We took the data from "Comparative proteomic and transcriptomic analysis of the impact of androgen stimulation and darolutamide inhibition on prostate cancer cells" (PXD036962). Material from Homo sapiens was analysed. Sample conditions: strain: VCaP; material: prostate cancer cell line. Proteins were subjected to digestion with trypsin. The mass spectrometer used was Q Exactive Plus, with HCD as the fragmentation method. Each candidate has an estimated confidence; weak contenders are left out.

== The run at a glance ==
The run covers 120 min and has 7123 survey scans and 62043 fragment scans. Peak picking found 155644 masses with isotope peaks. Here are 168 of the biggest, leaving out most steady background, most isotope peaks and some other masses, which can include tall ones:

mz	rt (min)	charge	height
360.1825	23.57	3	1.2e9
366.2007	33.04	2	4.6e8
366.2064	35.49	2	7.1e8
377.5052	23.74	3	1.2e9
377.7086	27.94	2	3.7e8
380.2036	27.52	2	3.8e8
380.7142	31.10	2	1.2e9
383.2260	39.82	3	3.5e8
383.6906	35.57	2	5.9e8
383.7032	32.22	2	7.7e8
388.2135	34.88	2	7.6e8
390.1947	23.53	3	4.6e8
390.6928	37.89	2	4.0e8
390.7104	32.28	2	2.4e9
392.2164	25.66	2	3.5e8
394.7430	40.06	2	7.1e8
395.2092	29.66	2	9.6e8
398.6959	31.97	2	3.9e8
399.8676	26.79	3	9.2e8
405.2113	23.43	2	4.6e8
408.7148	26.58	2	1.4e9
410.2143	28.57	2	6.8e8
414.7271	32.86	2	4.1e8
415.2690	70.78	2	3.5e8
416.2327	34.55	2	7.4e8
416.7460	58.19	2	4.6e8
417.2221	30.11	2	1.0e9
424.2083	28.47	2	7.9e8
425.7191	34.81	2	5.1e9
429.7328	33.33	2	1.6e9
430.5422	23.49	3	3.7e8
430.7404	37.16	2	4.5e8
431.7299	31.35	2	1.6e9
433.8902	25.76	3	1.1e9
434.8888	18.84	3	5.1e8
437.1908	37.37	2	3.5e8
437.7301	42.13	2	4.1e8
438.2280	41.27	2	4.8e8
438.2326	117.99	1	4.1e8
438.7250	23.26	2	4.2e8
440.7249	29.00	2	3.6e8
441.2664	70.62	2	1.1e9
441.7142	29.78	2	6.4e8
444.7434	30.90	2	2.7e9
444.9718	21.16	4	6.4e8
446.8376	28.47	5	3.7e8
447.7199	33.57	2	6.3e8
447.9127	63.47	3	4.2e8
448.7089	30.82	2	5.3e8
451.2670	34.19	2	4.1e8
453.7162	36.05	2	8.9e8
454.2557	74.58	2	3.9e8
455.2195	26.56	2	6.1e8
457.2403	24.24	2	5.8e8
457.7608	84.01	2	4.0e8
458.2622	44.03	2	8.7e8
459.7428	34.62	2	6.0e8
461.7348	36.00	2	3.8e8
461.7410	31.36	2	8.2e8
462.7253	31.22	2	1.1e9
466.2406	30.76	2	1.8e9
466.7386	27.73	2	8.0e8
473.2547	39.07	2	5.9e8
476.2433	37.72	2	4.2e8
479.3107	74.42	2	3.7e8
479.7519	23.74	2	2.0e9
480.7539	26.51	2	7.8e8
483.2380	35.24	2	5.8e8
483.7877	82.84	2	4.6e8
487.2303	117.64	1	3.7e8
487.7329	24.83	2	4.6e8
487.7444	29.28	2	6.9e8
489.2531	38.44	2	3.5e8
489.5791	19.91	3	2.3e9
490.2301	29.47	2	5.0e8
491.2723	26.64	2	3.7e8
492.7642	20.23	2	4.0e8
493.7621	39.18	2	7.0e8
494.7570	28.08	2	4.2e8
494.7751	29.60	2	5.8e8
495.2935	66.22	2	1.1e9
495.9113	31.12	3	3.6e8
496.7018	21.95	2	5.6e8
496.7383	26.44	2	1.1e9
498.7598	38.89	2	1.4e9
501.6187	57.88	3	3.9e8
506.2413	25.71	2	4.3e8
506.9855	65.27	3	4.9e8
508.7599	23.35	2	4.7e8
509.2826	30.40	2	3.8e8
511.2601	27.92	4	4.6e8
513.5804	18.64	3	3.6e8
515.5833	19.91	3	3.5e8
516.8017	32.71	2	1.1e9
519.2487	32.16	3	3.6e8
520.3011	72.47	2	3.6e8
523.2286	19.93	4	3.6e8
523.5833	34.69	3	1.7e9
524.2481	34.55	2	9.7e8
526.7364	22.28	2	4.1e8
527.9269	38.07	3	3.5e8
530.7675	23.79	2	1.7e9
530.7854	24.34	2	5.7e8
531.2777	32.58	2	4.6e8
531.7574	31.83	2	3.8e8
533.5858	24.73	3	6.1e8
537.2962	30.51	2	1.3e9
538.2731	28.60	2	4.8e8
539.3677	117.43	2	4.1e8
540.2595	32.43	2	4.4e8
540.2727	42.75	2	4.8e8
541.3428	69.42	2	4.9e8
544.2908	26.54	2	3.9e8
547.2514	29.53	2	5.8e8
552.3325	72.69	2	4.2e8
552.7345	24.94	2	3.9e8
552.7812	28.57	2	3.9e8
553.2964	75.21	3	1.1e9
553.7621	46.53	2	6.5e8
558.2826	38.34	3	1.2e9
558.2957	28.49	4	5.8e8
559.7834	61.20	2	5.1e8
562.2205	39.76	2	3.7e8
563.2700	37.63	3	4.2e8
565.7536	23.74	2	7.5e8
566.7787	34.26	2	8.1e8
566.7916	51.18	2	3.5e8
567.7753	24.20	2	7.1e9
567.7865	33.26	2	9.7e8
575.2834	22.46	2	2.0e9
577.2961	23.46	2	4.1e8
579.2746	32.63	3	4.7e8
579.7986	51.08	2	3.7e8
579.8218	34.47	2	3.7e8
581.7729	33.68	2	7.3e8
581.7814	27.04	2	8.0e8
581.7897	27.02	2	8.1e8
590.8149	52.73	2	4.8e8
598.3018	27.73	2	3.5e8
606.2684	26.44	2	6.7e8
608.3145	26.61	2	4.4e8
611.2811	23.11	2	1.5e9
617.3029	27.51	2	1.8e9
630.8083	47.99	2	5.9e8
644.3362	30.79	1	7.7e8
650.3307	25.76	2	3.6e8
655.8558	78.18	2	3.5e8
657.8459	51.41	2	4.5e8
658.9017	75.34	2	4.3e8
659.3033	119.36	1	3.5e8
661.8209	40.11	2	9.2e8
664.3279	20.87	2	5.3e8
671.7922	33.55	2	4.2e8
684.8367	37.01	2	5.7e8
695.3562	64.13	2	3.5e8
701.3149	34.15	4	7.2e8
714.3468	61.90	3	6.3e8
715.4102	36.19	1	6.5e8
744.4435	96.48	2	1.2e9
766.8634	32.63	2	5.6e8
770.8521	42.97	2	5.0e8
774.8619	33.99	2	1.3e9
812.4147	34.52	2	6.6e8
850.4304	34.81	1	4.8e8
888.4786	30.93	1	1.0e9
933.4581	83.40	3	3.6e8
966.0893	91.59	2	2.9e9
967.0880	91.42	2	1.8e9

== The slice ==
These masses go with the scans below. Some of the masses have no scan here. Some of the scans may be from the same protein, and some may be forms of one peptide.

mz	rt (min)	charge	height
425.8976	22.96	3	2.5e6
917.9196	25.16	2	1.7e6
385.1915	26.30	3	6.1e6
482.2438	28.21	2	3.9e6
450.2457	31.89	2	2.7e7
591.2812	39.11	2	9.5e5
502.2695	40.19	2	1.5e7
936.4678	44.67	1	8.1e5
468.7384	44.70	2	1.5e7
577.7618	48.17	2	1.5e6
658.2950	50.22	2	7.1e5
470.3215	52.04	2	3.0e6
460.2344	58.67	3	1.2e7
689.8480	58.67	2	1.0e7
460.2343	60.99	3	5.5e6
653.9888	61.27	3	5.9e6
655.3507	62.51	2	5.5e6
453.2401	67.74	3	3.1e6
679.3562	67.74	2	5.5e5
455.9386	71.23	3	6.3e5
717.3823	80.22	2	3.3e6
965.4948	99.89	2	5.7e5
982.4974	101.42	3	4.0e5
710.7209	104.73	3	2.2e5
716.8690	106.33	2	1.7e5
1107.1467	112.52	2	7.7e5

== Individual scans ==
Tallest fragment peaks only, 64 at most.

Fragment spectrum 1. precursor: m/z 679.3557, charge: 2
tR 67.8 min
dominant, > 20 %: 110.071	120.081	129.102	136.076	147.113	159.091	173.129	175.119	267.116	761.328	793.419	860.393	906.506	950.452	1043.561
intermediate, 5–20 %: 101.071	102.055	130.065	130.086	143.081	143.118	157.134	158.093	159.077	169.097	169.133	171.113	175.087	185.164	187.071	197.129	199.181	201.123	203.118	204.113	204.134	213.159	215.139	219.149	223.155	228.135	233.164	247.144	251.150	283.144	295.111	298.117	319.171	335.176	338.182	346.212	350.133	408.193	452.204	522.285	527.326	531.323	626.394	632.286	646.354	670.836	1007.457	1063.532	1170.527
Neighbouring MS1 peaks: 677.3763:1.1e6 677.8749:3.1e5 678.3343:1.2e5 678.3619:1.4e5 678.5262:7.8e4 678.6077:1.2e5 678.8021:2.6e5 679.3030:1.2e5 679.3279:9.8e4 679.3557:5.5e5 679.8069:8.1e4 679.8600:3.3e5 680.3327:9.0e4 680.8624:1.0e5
Fragment assignments: 175.119 is y1, 319.171 is y3, 531.323 is y5, 646.354 is y6, 793.419 is y7, 906.506 is y8, 1043.561 is y9, 522.285 is y9++, 452.204 is b3, 158.093 is y1-NH3, 298.117 is b2-NH3, 670.836 is precursor-NH3++, 101.071 is immonium Q, 110.071 is immonium H, 120.081 is immonium F, 159.091 is immonium W
Possible sequences: {"WQHLFDVIGSR": "very strong"}
From: Nesprin-2 (SYNE2, Q8WXH0)

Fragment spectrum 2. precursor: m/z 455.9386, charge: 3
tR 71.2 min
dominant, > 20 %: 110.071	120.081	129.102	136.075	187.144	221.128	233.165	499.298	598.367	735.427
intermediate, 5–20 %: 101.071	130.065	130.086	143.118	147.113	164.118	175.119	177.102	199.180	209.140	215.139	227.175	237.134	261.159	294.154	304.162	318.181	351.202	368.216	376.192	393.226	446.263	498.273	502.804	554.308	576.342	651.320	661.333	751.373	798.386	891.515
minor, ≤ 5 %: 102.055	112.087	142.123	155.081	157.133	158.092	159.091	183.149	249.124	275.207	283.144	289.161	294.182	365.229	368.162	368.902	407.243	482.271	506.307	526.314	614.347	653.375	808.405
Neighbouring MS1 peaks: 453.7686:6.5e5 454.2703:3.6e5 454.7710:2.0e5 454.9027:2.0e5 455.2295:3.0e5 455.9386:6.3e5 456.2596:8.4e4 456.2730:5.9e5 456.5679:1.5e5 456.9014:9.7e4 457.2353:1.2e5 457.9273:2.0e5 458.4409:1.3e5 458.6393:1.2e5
Fragment assignments: 175.119 is y1, 289.161 is y3, 499.298 is y5, 598.367 is y6, 735.427 is y7, 368.216 is y7++, 891.515 is y9, 446.263 is y9++, 502.804 is y10++, 576.342 is y11++, 215.139 is b2, 158.092 is y1-NH3, 482.271 is y5-NH3, 187.144 is a2, 209.140 is VH-CO internal, 233.165 is LF-CO internal, 237.134 is VH internal, 261.159 is LF internal, 294.154 is GVH internal, 318.181 is FIG internal, 393.226 is GVHV internal, 407.243 is IGVH internal, 110.071 is immonium H, 112.087 is immonium R-NH3, 120.081 is immonium F
Possible sequences: {"TLFIGVHVPLGGR": "very strong"}
From: Sodium-driven chloride bicarbonate exchanger (SLC4A10, Q6U841)

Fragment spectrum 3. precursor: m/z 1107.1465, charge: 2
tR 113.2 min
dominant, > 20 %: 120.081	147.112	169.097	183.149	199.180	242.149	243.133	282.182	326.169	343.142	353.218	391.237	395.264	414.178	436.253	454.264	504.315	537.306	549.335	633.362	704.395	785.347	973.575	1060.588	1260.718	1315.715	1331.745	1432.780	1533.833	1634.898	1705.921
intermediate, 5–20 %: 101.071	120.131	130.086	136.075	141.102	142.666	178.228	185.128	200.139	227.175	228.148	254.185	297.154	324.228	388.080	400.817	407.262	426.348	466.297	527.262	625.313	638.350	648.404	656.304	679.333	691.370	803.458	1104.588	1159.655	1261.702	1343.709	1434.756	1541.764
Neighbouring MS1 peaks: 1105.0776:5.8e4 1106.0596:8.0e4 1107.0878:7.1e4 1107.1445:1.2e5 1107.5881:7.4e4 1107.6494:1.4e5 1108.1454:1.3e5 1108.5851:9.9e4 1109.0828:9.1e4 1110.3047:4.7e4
Fragment assignments: 147.112 is y1, 391.237 is y3, 633.362 is y5, 704.395 is y6, 803.458 is y7, 973.575 is y9, 1060.588 is y10, 1159.655 is y11, 1260.718 is y12, 1331.745 is y13, 1432.780 is y14, 1533.833 is y15, 1634.898 is y16, 1705.921 is y17, 227.175 is b2, 324.228 is b3, 395.264 is b4, 130.086 is y1-NH3, 199.180 is a2, 282.182 is IPA internal, 353.218 is PAIA internal, 454.264 is PAIAT internal
Possible sequences: {"IIPAIATTTATVSGLVALEMIK": "very strong"}
From: Ubiquitin-like modifier-activating enzyme 6 (UBA6, A0AVT1)

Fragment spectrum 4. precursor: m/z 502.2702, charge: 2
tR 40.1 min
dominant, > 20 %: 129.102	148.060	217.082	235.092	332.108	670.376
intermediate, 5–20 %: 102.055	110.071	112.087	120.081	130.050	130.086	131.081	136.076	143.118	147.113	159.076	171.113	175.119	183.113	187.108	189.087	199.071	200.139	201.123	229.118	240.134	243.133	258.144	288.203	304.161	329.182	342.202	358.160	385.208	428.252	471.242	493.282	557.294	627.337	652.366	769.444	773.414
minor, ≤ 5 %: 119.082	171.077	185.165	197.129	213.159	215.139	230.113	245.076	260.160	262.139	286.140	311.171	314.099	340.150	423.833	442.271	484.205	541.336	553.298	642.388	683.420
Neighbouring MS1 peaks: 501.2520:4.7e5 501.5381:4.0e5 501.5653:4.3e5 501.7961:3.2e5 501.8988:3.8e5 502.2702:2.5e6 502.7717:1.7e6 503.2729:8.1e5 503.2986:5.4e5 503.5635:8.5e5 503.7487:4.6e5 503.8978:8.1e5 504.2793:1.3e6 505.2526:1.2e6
Fragment assignments: 148.060 is y1, 235.092 is y2, 200.139 is b2, 329.182 is b3, 428.252 is b4, 557.294 is b5, 670.376 is b6, 769.444 is b7, 130.050 is y1-H2O, 217.082 is y2-H2O, 183.113 is b2-NH3, 311.171 is b3-H2O, 652.366 is b6-H2O, 185.165 is LV-CO internal, 187.108 is VS internal, 201.123 is EV-CO internal, 213.159 is LV internal, 215.139 is EL-CO internal, 229.118 is EV internal, 240.134 is KE-H2O internal, 243.133 is EL internal, 258.144 is KE internal, 340.150 is EVE-H2O internal, 342.202 is VEL internal, 358.160 is EVE internal, 471.242 is EVEL internal, 102.055 is immonium E
Possible sequences: {"AKEVELVSE": "very strong"}
From: H/ACA ribonucleoprotein complex subunit DKC1 (DKC1, O60832)

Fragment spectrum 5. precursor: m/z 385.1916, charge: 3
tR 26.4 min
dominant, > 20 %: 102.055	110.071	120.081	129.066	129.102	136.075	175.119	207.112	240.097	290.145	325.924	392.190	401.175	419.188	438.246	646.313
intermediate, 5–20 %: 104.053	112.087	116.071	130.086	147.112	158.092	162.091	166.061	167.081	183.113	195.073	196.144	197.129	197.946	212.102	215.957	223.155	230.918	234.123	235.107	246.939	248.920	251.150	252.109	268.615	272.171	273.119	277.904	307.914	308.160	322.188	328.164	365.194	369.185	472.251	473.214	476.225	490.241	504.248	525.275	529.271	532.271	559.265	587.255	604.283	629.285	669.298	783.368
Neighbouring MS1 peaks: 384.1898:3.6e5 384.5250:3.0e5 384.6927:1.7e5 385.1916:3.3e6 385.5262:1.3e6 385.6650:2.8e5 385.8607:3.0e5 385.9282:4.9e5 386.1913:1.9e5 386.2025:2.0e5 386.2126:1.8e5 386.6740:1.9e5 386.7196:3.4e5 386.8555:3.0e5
Fragment assignments: 175.119 is y1, 290.145 is y2, 419.188 is y3, 532.271 is y4, 646.313 is y5, 783.368 is y6, 392.190 is y6++, 158.092 is y1-NH3, 273.119 is y2-NH3, 401.175 is y3-H2O, 629.285 is y5-NH3, 504.248 is y8-NH3++, 240.097 is b2-H2O, 490.241 is b4-H2O, 604.283 is b5-H2O, 102.055 is a1, 223.155 is IH-CO internal, 251.150 is IH internal, 252.109 is HN internal, 365.194 is IHN internal, 110.071 is immonium H, 112.087 is immonium R-NH3
Possible sequences: {"EQIHNLEDR": "very strong"}
From: Golgin subfamily A member 4 (GOLGA4, Q13439)

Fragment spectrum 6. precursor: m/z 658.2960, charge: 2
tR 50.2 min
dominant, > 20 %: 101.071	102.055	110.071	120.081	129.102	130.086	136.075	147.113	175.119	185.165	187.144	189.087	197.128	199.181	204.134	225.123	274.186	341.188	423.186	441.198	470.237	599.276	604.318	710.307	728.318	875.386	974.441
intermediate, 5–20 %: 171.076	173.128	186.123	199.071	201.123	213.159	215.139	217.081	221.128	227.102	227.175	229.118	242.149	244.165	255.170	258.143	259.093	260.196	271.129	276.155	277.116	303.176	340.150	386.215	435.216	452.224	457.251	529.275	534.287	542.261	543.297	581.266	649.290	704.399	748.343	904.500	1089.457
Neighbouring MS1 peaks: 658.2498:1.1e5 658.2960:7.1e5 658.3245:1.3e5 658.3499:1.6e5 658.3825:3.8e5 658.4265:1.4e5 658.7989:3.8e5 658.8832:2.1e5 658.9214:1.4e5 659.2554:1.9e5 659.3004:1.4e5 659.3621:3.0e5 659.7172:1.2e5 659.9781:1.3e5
Fragment assignments: 147.113 is y1, 204.134 is y2, 341.188 is y3, 470.237 is y4, 599.276 is y5, 728.318 is y6, 875.386 is y7, 225.123 is b2, 340.150 is b3, 441.198 is b4, 129.102 is y1-H2O, 130.086 is y1-NH3, 186.123 is y2-H2O, 452.224 is y4-H2O, 581.266 is y5-H2O, 710.307 is y6-H2O, 423.186 is b4-H2O, 197.128 is a2, 649.290 is precursor-H2O++, 189.087 is DT-CO internal, 199.071 is DT-H2O internal, 201.123 is LD-CO internal, 217.081 is DT internal, 229.118 is LD internal, 259.093 is EE internal, 277.116 is FE internal, 101.071 is immonium Q, 102.055 is immonium E, 110.071 is immonium H, 120.081 is immonium F
Possible sequences: {"(-17.03)-QLDTFEEEHGK": "very strong"}
From: Nesprin-2 (SYNE2, Q8WXH0)

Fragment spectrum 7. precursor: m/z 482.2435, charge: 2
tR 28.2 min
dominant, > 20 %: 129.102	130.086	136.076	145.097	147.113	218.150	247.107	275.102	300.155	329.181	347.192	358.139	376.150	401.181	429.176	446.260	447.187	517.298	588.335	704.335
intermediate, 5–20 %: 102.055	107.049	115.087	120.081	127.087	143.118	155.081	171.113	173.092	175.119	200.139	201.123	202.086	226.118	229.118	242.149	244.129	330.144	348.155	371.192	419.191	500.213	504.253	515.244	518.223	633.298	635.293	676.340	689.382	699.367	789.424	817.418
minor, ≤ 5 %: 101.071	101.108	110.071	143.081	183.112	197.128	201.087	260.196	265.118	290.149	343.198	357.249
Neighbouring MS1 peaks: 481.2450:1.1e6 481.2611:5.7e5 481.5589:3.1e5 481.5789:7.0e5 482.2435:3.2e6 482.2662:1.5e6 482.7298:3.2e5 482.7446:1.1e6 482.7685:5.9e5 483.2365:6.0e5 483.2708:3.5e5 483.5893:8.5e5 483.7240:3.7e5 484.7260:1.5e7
Fragment assignments: 147.113 is y1, 218.150 is y2, 347.192 is y3, 446.260 is y4, 517.298 is y5, 588.335 is y6, 689.382 is y7, 275.102 is b2, 376.150 is b3, 447.187 is b4, 518.223 is b5, 129.102 is y1-H2O, 130.086 is y1-NH3, 200.139 is y2-H2O, 201.123 is y2-NH3, 329.181 is y3-H2O, 358.139 is b3-H2O, 429.176 is b4-H2O, 500.213 is b5-H2O, 247.107 is a2, 348.155 is a3, 419.191 is a4, 115.087 is AA-CO internal, 143.081 is AA internal, 143.118 is AV-CO internal, 145.097 is TA-CO internal, 155.081 is TA-H2O internal, 171.113 is AV internal, 173.092 is TA internal, 201.087 is EA internal, 226.118 is TAA-H2O internal, 229.118 is VE internal, 242.149 is AAV internal, 244.129 is TAA internal, 265.118 is YT internal, 300.155 is AVE internal, 343.198 is TAAV internal, 371.192 is AAVE internal, 101.108 is immonium K, 102.055 is immonium E, 136.076 is immonium Y
Possible sequences: {"E(-18.01)YTAAVEAK": "strong"}
From: Prohibitin-2 (PHB2, Q99623)

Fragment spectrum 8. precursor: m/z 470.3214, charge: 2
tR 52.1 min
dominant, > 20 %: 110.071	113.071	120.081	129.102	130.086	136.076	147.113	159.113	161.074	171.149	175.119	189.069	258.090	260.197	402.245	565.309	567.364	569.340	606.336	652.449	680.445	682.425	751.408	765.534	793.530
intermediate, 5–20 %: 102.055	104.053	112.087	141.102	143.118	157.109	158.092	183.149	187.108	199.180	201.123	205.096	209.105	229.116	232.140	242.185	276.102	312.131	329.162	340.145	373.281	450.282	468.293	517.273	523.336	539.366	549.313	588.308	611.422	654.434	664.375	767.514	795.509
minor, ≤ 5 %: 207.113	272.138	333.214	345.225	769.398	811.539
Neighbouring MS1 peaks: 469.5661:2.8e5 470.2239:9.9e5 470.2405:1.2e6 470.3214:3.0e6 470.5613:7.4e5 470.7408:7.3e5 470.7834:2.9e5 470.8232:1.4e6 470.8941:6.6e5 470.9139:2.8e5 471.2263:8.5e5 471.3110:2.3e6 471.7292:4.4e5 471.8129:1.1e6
Fragment assignments: 147.113 is y1, 260.197 is y2, 373.281 is y3, 468.293 is b4, 567.364 is b5, 680.445 is b6, 793.530 is b7, 129.102 is y1-H2O, 130.086 is y1-NH3, 242.185 is y2-H2O, 450.282 is b4-H2O, 539.366 is a5, 652.449 is a6, 765.534 is a7, 112.087 is immonium R-NH3
Possible sequences: {"RLPTVLLK": "moderate", "RTPIVIIK": "very weak"}
Different peptides fit this precursor.
From: U3 small nucleolar ribonucleoprotein protein IMP3 (IMP3, Q9NV31), if the peptide is right

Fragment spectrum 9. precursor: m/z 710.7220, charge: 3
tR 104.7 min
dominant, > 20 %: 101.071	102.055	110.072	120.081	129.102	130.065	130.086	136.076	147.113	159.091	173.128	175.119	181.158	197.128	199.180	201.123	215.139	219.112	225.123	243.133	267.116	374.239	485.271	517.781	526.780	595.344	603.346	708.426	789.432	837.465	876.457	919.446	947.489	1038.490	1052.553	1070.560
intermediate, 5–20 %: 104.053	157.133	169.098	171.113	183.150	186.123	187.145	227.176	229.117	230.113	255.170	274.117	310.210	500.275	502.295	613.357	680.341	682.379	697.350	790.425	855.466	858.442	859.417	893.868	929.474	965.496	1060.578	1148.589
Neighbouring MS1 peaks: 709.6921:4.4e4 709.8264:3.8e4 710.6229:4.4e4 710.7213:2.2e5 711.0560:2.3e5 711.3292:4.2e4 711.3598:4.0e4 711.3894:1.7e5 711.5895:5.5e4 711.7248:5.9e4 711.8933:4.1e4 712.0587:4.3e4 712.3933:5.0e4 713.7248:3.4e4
Fragment assignments: 147.113 is y1, 374.239 is y3, 502.295 is y4, 603.346 is y5, 789.432 is y6, 876.457 is y7, 947.489 is y8, 1060.578 is y9, 243.133 is b2, 613.357 is b5, 855.466 is b7, 1070.560 is b9, 129.102 is y1-H2O, 130.086 is y1-NH3, 485.271 is y4-NH3, 858.442 is y7-H2O, 859.417 is y7-NH3, 929.474 is y8-H2O, 225.123 is b2-H2O, 595.344 is b5-H2O, 708.426 is b6-H2O, 837.465 is b7-H2O, 1052.553 is b9-H2O, 526.780 is b9-H2O++, 102.055 is a1, 215.139 is a2, 173.128 is SL-CO internal, 199.180 is LI-CO internal, 201.123 is SL internal, 227.176 is LI internal, 230.113 is TQ internal, 274.117 is SW internal, 101.071 is immonium Q, 159.091 is immonium W
Possible sequences: {"ELIKELEQSLASWTQNLK": "very strong"}
From: Nesprin-2 (SYNE2, Q8WXH0)

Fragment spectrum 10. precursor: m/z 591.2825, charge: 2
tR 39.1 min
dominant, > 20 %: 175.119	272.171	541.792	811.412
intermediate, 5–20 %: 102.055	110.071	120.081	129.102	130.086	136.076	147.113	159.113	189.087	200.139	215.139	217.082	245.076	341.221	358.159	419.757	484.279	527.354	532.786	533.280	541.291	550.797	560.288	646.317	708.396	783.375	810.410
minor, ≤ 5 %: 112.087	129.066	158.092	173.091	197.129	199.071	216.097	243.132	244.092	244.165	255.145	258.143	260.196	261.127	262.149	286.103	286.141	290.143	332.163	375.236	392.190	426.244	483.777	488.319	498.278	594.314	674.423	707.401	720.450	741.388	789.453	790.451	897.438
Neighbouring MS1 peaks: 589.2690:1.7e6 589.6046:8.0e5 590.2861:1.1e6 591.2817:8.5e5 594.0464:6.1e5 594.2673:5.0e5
Fragment assignments: 175.119 is y1, 290.143 is y2, 646.317 is y5, 783.375 is y6, 392.190 is y6++, 286.103 is b2, 158.092 is y1-NH3, 102.055 is immonium E, 110.071 is immonium H, 112.087 is immonium R-NH3
Possible sequences: {"(+27.99)-EQIHNLEDR": "very weak"}
From: Golgin subfamily A member 4 (GOLGA4, Q13439), if the peptide is right

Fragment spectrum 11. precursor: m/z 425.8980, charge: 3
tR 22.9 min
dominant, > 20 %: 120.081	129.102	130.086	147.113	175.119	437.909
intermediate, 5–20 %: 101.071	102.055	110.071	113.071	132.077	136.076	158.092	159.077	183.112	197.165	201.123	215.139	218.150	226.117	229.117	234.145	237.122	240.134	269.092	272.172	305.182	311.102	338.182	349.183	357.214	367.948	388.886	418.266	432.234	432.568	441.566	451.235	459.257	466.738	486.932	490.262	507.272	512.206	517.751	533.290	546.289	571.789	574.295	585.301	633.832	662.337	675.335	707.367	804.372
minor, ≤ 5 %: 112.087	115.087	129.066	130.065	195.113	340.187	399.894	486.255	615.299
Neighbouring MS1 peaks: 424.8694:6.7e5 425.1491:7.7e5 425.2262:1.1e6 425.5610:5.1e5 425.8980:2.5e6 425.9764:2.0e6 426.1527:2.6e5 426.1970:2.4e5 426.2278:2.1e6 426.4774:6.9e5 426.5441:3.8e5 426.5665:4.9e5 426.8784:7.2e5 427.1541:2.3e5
Fragment assignments: 147.113 is y1, 218.150 is y2, 305.182 is y3, 418.266 is y4, 533.290 is y5, 662.337 is y6, 517.751 is y9++, 574.295 is y10++, 357.214 is b3, 486.255 is b4, 129.102 is y1-H2O, 130.086 is y1-NH3, 201.123 is y2-NH3, 451.235 is y8-H2O++, 340.187 is b3-NH3, 102.055 is immonium E
Possible sequences: {"KLDEKEN(+0.98)LSAK": "very strong"}
From: SUMO-activating enzyme subunit 2 (UBA2, Q9UBT2)

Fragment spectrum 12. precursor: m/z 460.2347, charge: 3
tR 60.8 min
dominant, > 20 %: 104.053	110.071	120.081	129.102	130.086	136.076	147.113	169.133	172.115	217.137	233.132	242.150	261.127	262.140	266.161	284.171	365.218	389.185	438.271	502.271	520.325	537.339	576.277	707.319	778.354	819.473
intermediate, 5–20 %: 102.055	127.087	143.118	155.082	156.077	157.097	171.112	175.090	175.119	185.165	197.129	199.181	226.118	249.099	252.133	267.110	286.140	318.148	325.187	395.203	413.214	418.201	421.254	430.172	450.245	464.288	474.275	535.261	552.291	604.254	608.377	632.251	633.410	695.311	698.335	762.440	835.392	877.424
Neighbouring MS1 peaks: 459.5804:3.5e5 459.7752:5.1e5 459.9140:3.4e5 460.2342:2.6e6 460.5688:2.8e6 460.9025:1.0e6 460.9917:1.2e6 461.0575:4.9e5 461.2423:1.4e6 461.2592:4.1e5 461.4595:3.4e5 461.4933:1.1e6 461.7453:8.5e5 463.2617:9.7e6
Fragment assignments: 147.113 is y1, 284.171 is y2, 413.214 is y3, 576.277 is y4, 707.319 is y5, 778.354 is y6, 877.424 is y7, 261.127 is b2, 318.148 is b3, 389.185 is b4, 502.271 is b5, 129.102 is y1-H2O, 130.086 is y1-NH3, 266.161 is y2-H2O, 395.203 is y3-H2O, 197.129 is b2-CH4SO, 325.187 is b4-CH4SO, 438.271 is b5-CH4SO, 537.339 is b6-CH4SO, 608.377 is b7-CH4SO, 233.132 is a2, 474.275 is a5, 143.118 is LG-CO internal, 171.112 is LG internal, 242.150 is LGA internal, 249.099 is EH-H2O internal, 267.110 is EH internal, 430.172 is YEH internal, 102.055 is immonium E, 104.053 is immonium M, 110.071 is immonium H, 136.076 is immonium Y
Possible sequences: {"M(+15.99)LGALVAMYEHK": "very strong"}
From: Glucose-6-phosphate isomerase (GPI, P06744)

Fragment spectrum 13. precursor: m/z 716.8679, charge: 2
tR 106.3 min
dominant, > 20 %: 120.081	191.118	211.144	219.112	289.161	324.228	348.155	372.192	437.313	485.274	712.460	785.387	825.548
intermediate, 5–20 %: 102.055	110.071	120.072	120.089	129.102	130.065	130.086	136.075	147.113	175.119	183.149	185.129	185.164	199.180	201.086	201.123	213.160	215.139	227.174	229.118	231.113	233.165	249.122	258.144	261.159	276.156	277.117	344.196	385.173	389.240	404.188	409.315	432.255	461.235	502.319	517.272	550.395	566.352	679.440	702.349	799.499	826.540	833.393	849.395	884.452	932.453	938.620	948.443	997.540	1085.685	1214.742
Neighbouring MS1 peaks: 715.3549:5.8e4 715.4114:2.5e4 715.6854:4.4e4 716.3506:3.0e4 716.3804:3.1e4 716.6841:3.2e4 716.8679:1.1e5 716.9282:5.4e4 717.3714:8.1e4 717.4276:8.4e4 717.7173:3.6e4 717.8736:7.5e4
Fragment assignments: 175.119 is y1, 289.161 is y2, 404.188 is y3, 517.272 is y4, 702.349 is y6, 849.395 is y7, 372.192 is b3, 485.274 is b4, 785.387 is y7-CH4SO, 884.452 is y8-CH4SO, 997.540 is y9-CH4SO, 231.113 is a2, 344.196 is a3, 120.081 is immonium F
Possible sequences: {"(-17.03)-QFILVM(+15.99)NALDNR": "very strong"}
From: SUMO-activating enzyme subunit 2 (UBA2, Q9UBT2)
Looks chimeric with: FAEFLLPLLIEK, charge 2, m/z 716.93; its peaks: 147.113 is y1, 219.112 is b2, 276.156 is y2, 348.155 is b3, 389.240 is y3, 502.319 is y4, 712.460 is y6, 825.548 is y7, 938.620 is y8, 1214.742 is y10

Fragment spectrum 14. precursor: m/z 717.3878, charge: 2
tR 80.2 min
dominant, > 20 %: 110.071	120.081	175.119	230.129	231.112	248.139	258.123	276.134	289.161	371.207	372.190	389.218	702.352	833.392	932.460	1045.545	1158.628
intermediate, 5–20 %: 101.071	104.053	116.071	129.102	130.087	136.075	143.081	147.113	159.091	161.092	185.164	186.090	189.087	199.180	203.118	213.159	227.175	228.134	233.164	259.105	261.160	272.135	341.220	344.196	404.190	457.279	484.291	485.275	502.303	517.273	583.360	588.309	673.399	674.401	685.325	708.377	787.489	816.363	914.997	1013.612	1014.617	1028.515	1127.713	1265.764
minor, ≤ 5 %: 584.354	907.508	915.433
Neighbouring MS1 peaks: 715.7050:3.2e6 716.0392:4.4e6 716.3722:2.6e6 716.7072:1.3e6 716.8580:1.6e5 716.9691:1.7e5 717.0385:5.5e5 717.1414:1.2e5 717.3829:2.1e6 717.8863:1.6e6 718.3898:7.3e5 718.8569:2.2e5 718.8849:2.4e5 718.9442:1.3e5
Relative to scan 13, this peptide measures about 1.04 Da heavier. Shared peaks include that scan's y1, y2, y3, y4 and y6.
Fragment assignments: 175.119 is y1, 289.161 is y2, 404.190 is y3, 517.273 is y4, 588.309 is y5, 702.352 is y6, 833.392 is y7, 932.460 is y8, 1045.545 is y9, 1158.628 is y10, 276.134 is b2, 389.218 is b3, 502.303 is b4, 272.135 is y2-NH3, 685.325 is y6-NH3, 816.363 is y7-NH3, 915.433 is y8-NH3, 1028.515 is y9-NH3, 258.123 is b2-H2O, 259.105 is b2-NH3, 371.207 is b3-H2O, 372.190 is b3-NH3, 484.291 is b4-H2O, 485.275 is b4-NH3, 583.360 is b5-H2O, 101.071 is a1, 248.139 is a2, 708.377 is precursor-H2O++, 185.164 is LV-CO internal, 199.180 is IL-CO internal, 213.159 is LV internal, 227.175 is IL internal, 233.164 is FI-CO internal, 261.160 is FI internal, 104.053 is immonium M, 120.081 is immonium F
Possible sequences: {"QFILVMNALDNR": "strong"}
From: SUMO-activating enzyme subunit 2 (UBA2, Q9UBT2)

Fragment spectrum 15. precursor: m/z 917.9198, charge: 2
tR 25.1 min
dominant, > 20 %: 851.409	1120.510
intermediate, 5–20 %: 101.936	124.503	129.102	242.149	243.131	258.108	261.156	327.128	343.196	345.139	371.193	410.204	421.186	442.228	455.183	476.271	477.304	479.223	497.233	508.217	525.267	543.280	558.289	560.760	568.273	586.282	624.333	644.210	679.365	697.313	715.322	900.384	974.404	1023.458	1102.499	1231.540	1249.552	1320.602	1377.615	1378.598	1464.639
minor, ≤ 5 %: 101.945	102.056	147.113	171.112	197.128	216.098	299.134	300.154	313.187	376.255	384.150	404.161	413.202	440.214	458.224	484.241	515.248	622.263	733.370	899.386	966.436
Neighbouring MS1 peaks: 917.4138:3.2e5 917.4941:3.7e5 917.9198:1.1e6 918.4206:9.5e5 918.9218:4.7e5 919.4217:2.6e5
Fragment assignments: 147.113 is y1, 376.255 is y3, 477.304 is y4, 679.365 is y6, 851.409 is y8, 966.436 is y9, 1023.458 is y10, 1120.510 is y11, 560.760 is y11++, 1249.552 is y12, 1320.602 is y13, 1377.615 is y14, 1464.639 is y15, 242.149 is b3, 371.193 is b4, 458.224 is b5, 515.248 is b6, 586.282 is b7, 715.322 is b8, 129.102 is y1-H2O, 1102.499 is y11-H2O, 1231.540 is y12-H2O, 440.214 is b5-H2O, 497.233 is b6-H2O, 568.273 is b7-H2O, 697.313 is b8-H2O, 343.196 is a4, 558.289 is a7, 171.112 is GL internal, 216.098 is SGA internal, 258.108 is GAE internal, 300.154 is GLE internal, 327.128 is PGDG internal, 345.139 is ESGA internal, 102.056 is immonium E
Possible sequences: {"AGLESGAEPGDGDSDTTKK": "very strong"}
From: H/ACA ribonucleoprotein complex subunit DKC1 (DKC1, O60832)

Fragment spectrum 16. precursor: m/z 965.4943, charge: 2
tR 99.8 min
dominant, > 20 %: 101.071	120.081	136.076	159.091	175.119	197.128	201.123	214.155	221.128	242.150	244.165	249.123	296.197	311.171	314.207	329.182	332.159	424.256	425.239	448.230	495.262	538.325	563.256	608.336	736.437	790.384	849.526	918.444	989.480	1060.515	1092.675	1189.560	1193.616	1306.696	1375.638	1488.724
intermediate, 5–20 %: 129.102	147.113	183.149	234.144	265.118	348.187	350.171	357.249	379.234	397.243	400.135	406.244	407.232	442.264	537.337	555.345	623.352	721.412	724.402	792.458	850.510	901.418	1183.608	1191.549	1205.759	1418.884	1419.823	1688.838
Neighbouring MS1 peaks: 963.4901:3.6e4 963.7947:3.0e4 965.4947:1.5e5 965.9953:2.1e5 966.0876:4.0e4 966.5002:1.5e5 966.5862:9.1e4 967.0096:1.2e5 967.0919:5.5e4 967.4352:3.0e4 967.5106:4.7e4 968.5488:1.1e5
Fragment assignments: 175.119 is y1, 448.230 is y3, 563.256 is y4, 790.384 is y7, 918.444 is y8, 989.480 is y9, 1060.515 is y10, 1189.560 is y11, 1375.638 is y12, 1488.724 is y13, 1688.838 is y15, 242.150 is b2, 329.182 is b3, 442.264 is b4, 555.345 is b5, 901.418 is y8-NH3, 311.171 is b3-H2O, 424.256 is b4-H2O, 425.239 is b4-NH3, 537.337 is b5-H2O, 538.325 is b5-NH3, 724.402 is b6-NH3, 101.071 is a1, 214.155 is a2, 159.091 is immonium W
Possible sequences: {"QLSLLWEAAQGAVDSWR": "very strong"}
From: Nesprin-2 (SYNE2, Q8WXH0)
Looks chimeric with: VTIAQGGVLPNIQAVLLPK, charge 2, m/z 966.09; its peaks: 147.113 is y1, 201.123 is b2, 244.165 is y2, 314.207 is b3, 357.249 is y3, 1092.675 is y10, 1205.759 is y11

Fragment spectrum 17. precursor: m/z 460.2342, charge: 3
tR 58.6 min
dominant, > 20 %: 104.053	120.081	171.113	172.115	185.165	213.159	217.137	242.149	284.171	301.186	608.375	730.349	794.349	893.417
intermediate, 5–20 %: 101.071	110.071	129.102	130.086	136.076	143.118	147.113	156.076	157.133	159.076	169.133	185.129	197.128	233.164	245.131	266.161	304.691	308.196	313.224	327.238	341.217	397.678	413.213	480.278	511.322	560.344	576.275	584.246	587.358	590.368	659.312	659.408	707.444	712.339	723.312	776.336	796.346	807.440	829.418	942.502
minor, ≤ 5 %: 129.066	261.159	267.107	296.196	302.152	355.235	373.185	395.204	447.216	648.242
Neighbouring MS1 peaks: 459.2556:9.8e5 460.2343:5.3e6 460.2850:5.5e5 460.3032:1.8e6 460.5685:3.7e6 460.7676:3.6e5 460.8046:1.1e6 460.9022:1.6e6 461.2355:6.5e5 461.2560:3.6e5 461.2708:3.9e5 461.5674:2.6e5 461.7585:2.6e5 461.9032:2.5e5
Same precursor as scan 12, but 2 min earlier. A modification may sit on another residue here, which would move the fragments between the two sites. Shared peaks include that scan's y1, y2, y3 and y4.
Fragment assignments: 147.113 is y1, 284.171 is y2, 413.213 is y3, 576.275 is y4, 723.312 is y5, 794.349 is y6, 397.678 is y6++, 893.417 is y7, 447.216 is y7++, 245.131 is b2, 302.152 is b3, 373.185 is b4, 129.102 is y1-H2O, 130.086 is y1-NH3, 266.161 is y2-H2O, 395.204 is y3-H2O, 659.312 is y5-CH4SO, 730.349 is y6-CH4SO, 776.336 is y6-H2O, 829.418 is y7-CH4SO, 942.502 is y8-CH4SO, 217.137 is a2, 242.149 is LGA internal, 341.217 is GALV internal, 355.235 is LGAL internal, 104.053 is immonium M, 110.071 is immonium H, 136.076 is immonium Y
Possible sequences: {"MLGALVAM(+15.99)YEHK": "very strong"}
From: Glucose-6-phosphate isomerase (GPI, P06744)

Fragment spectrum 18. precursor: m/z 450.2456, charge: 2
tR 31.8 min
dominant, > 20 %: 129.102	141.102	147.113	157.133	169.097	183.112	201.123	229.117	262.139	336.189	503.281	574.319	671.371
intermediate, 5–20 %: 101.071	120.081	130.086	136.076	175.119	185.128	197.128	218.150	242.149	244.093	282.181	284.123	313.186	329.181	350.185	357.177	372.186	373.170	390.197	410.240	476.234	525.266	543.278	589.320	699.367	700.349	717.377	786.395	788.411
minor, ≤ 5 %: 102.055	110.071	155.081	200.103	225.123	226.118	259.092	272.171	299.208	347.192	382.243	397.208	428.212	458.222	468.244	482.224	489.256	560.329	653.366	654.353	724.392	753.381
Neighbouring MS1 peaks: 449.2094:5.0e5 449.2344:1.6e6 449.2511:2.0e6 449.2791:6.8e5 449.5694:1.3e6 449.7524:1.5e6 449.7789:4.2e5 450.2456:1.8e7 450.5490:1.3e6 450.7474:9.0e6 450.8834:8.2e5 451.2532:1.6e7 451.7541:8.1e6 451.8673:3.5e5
Fragment assignments: 147.113 is y1, 262.139 is y2, 390.197 is y3, 503.281 is y4, 574.319 is y5, 671.371 is y6, 336.189 is y6++, 786.395 is y7, 229.117 is b2, 397.208 is b4, 753.381 is b7, 129.102 is y1-H2O, 130.086 is y1-NH3, 372.186 is y3-H2O, 373.170 is y3-NH3, 653.366 is y6-H2O, 201.123 is a2, 141.102 is PA-CO internal, 157.133 is AL-CO internal, 169.097 is PA internal, 185.128 is AL internal, 242.149 is LQ internal, 244.093 is QD internal, 282.181 is PAL internal, 284.123 is DPA internal, 313.186 is ALQ internal, 357.177 is LQD internal, 410.240 is PALQ internal, 428.212 is ALQD internal, 525.266 is PALQD internal, 101.071 is immonium Q
Possible sequences: {"LDPALQDK": "very strong"}
From: Golgi apparatus protein 1 (GLG1, Q92896)

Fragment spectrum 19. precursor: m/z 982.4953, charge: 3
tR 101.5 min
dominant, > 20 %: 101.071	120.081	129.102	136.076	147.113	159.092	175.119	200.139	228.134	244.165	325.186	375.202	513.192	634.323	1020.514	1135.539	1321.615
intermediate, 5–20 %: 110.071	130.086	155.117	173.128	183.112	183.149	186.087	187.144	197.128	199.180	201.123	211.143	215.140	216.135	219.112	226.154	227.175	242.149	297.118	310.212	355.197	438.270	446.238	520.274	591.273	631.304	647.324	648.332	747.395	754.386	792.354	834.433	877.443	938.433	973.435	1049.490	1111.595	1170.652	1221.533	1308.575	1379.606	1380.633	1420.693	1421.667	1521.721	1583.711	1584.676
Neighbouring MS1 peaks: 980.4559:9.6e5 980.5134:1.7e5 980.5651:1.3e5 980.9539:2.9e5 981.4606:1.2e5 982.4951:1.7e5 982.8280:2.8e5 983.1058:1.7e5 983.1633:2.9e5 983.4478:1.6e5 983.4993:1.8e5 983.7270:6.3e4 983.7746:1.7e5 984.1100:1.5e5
Fragment assignments: 147.113 is y1, 244.165 is y2, 520.274 is y4, 648.332 is y5, 747.395 is y6, 834.433 is y7, 1020.514 is y8, 1135.539 is y9, 1321.615 is y10, 1420.693 is y11, 1521.721 is y12, 129.102 is y1-H2O, 130.086 is y1-NH3, 226.154 is y2-H2O, 355.197 is y3-H2O, 631.304 is y5-NH3, 297.118 is b3-H2O, 513.192 is b5-H2O, 591.273 is b11-NH3++, 647.324 is b12-H2O++, 754.386 is b14-H2O++, 325.186 is PLN internal, 375.202 is VQF internal, 438.270 is PLNL internal, 101.071 is immonium Q, 120.081 is immonium F, 159.092 is immonium W
Possible sequences: {"EGQDTQSKPLNLLTVWDWSVQFEPK": "strong"}
From: Myotubularin-related protein 12 (MTMR12, Q9C0I1)

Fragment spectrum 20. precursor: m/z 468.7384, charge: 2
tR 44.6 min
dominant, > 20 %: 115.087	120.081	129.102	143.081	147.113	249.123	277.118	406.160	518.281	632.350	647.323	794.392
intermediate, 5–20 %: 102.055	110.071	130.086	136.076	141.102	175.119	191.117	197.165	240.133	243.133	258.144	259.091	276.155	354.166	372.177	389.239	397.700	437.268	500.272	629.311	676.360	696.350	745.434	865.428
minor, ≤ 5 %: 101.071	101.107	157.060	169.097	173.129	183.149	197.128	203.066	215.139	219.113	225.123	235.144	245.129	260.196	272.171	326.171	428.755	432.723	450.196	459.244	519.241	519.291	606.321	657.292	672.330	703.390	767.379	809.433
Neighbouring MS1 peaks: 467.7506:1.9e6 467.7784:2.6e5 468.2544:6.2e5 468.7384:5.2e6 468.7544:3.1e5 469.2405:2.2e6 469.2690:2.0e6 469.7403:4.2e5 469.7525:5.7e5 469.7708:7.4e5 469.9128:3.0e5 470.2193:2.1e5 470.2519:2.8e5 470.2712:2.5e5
Fragment assignments: 147.113 is y1, 276.155 is y2, 389.239 is y3, 518.281 is y4, 647.323 is y5, 794.392 is y6, 397.700 is y6++, 865.428 is y7, 143.081 is b2, 129.102 is y1-H2O, 130.086 is y1-NH3, 258.144 is y2-H2O, 500.272 is y4-H2O, 629.311 is y5-H2O, 115.087 is a2, 191.117 is AF-CO internal, 215.139 is EL-CO internal, 219.113 is AF internal, 225.123 is EL-H2O internal, 243.133 is EL internal, 249.123 is FE-CO internal, 259.091 is EE internal, 277.118 is FE internal, 354.166 is EEL-H2O internal, 372.177 is EEL internal, 406.160 is FEE internal, 519.241 is FEEL internal, 101.107 is immonium K, 102.055 is immonium E, 120.081 is immonium F
Possible sequences: {"AAFEELEK": "very strong"}
From: Golgin subfamily A member 4 (GOLGA4, Q13439)

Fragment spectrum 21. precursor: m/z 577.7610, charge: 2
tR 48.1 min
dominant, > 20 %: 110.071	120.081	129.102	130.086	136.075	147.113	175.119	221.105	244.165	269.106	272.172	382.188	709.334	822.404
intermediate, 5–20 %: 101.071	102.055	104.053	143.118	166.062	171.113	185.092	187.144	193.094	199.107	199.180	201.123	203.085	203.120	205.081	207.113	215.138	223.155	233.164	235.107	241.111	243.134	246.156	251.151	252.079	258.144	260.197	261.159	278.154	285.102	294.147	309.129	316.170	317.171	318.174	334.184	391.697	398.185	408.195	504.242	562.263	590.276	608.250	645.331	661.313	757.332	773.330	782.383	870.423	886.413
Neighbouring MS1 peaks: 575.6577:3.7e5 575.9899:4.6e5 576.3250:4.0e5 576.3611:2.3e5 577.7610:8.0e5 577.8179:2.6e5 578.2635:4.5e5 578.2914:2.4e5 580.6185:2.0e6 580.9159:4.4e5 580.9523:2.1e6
Fragment assignments: 147.113 is y1, 294.147 is y2, 408.195 is y3, 773.330 is y6, 886.413 is y7, 269.106 is b2, 382.188 is b3, 129.102 is y1-H2O, 130.086 is y1-NH3, 562.263 is y5-CH4SO, 608.250 is y5-H2O, 709.334 is y6-CH4SO, 241.111 is a2, 104.053 is immonium M, 110.071 is immonium H, 120.081 is immonium F
Possible sequences: {"MHIFSMNM(+15.99)K": "moderate", "MHIFSM(+15.99)NMK": "very weak"}
These differ only in where the modification sits.
From: SUMO-activating enzyme subunit 2 (UBA2, Q9UBT2)

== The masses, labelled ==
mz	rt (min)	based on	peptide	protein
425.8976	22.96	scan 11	KLDEKEN(+0.98)LSAK	UBA2
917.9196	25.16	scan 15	AGLESGAEPGDGDSDTTKK	DKC1
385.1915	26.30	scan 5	EQIHNLEDR	GOLGA4
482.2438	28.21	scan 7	E(-18.01)YTAAVEAK	PHB2
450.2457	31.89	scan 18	LDPALQDK	GLG1
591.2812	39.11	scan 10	(+27.99)-EQIHNLEDR (only a guess)	GOLGA4, if the peptide is right
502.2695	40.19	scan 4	AKEVELVSE	DKC1
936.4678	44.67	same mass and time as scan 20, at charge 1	AAFEELEK	GOLGA4
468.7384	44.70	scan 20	AAFEELEK	GOLGA4
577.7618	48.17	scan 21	MHIFSMNM(+15.99)K (site uncertain)	UBA2
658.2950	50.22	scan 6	(-17.03)-QLDTFEEEHGK	SYNE2
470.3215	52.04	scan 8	RLPTVLLK (uncertain)	IMP3, if the peptide is right
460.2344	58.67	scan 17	MLGALVAM(+15.99)YEHK	GPI
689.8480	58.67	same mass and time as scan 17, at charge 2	MLGALVAM(+15.99)YEHK	GPI
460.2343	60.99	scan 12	M(+15.99)LGALVAMYEHK	GPI
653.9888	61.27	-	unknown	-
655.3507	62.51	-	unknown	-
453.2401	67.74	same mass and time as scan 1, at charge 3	WQHLFDVIGSR	SYNE2
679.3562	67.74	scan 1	WQHLFDVIGSR	SYNE2
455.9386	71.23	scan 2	TLFIGVHVPLGGR	SLC4A10
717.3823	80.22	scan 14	QFILVMNALDNR	UBA2
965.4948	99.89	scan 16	QLSLLWEAAQGAVDSWR	SYNE2
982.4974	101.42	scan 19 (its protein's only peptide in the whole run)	EGQDTQSKPLNLLTVWDWSVQFEPK	MTMR12 (rests on one peptide)
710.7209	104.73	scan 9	ELIKELEQSLASWTQNLK	SYNE2
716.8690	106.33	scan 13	(-17.03)-QFILVM(+15.99)NALDNR	UBA2
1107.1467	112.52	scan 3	IIPAIATTTATVSGLVALEMIK	UBA6

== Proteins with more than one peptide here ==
- Scans 1, 6, 9 and 16: 4 peptides of Nesprin-2 (SYNE2, Q8WXH0). These scans cover residues 3037-3047, 5849-5866, 6003-6013 and 6637-6653 of its 6885 residues.
- Scans 4 and 15: 2 peptides of H/ACA ribonucleoprotein complex subunit DKC1 (DKC1, O60832). These scans cover residues 481-499 and 506-514 of its 514 residues.
- Scans 5 and 20: 2 peptides of Golgin subfamily A member 4 (GOLGA4, Q13439). These scans cover residues 411-418 and 2131-2139 of its 2230 residues. Scan 10 may belong here too.
- Scans 11, 13, 14 and 21: 3 peptides of SUMO-activating enzyme subunit 2 (UBA2, Q9UBT2). These scans cover residues 108-119, 363-371 and 613-623 of its 640 residues.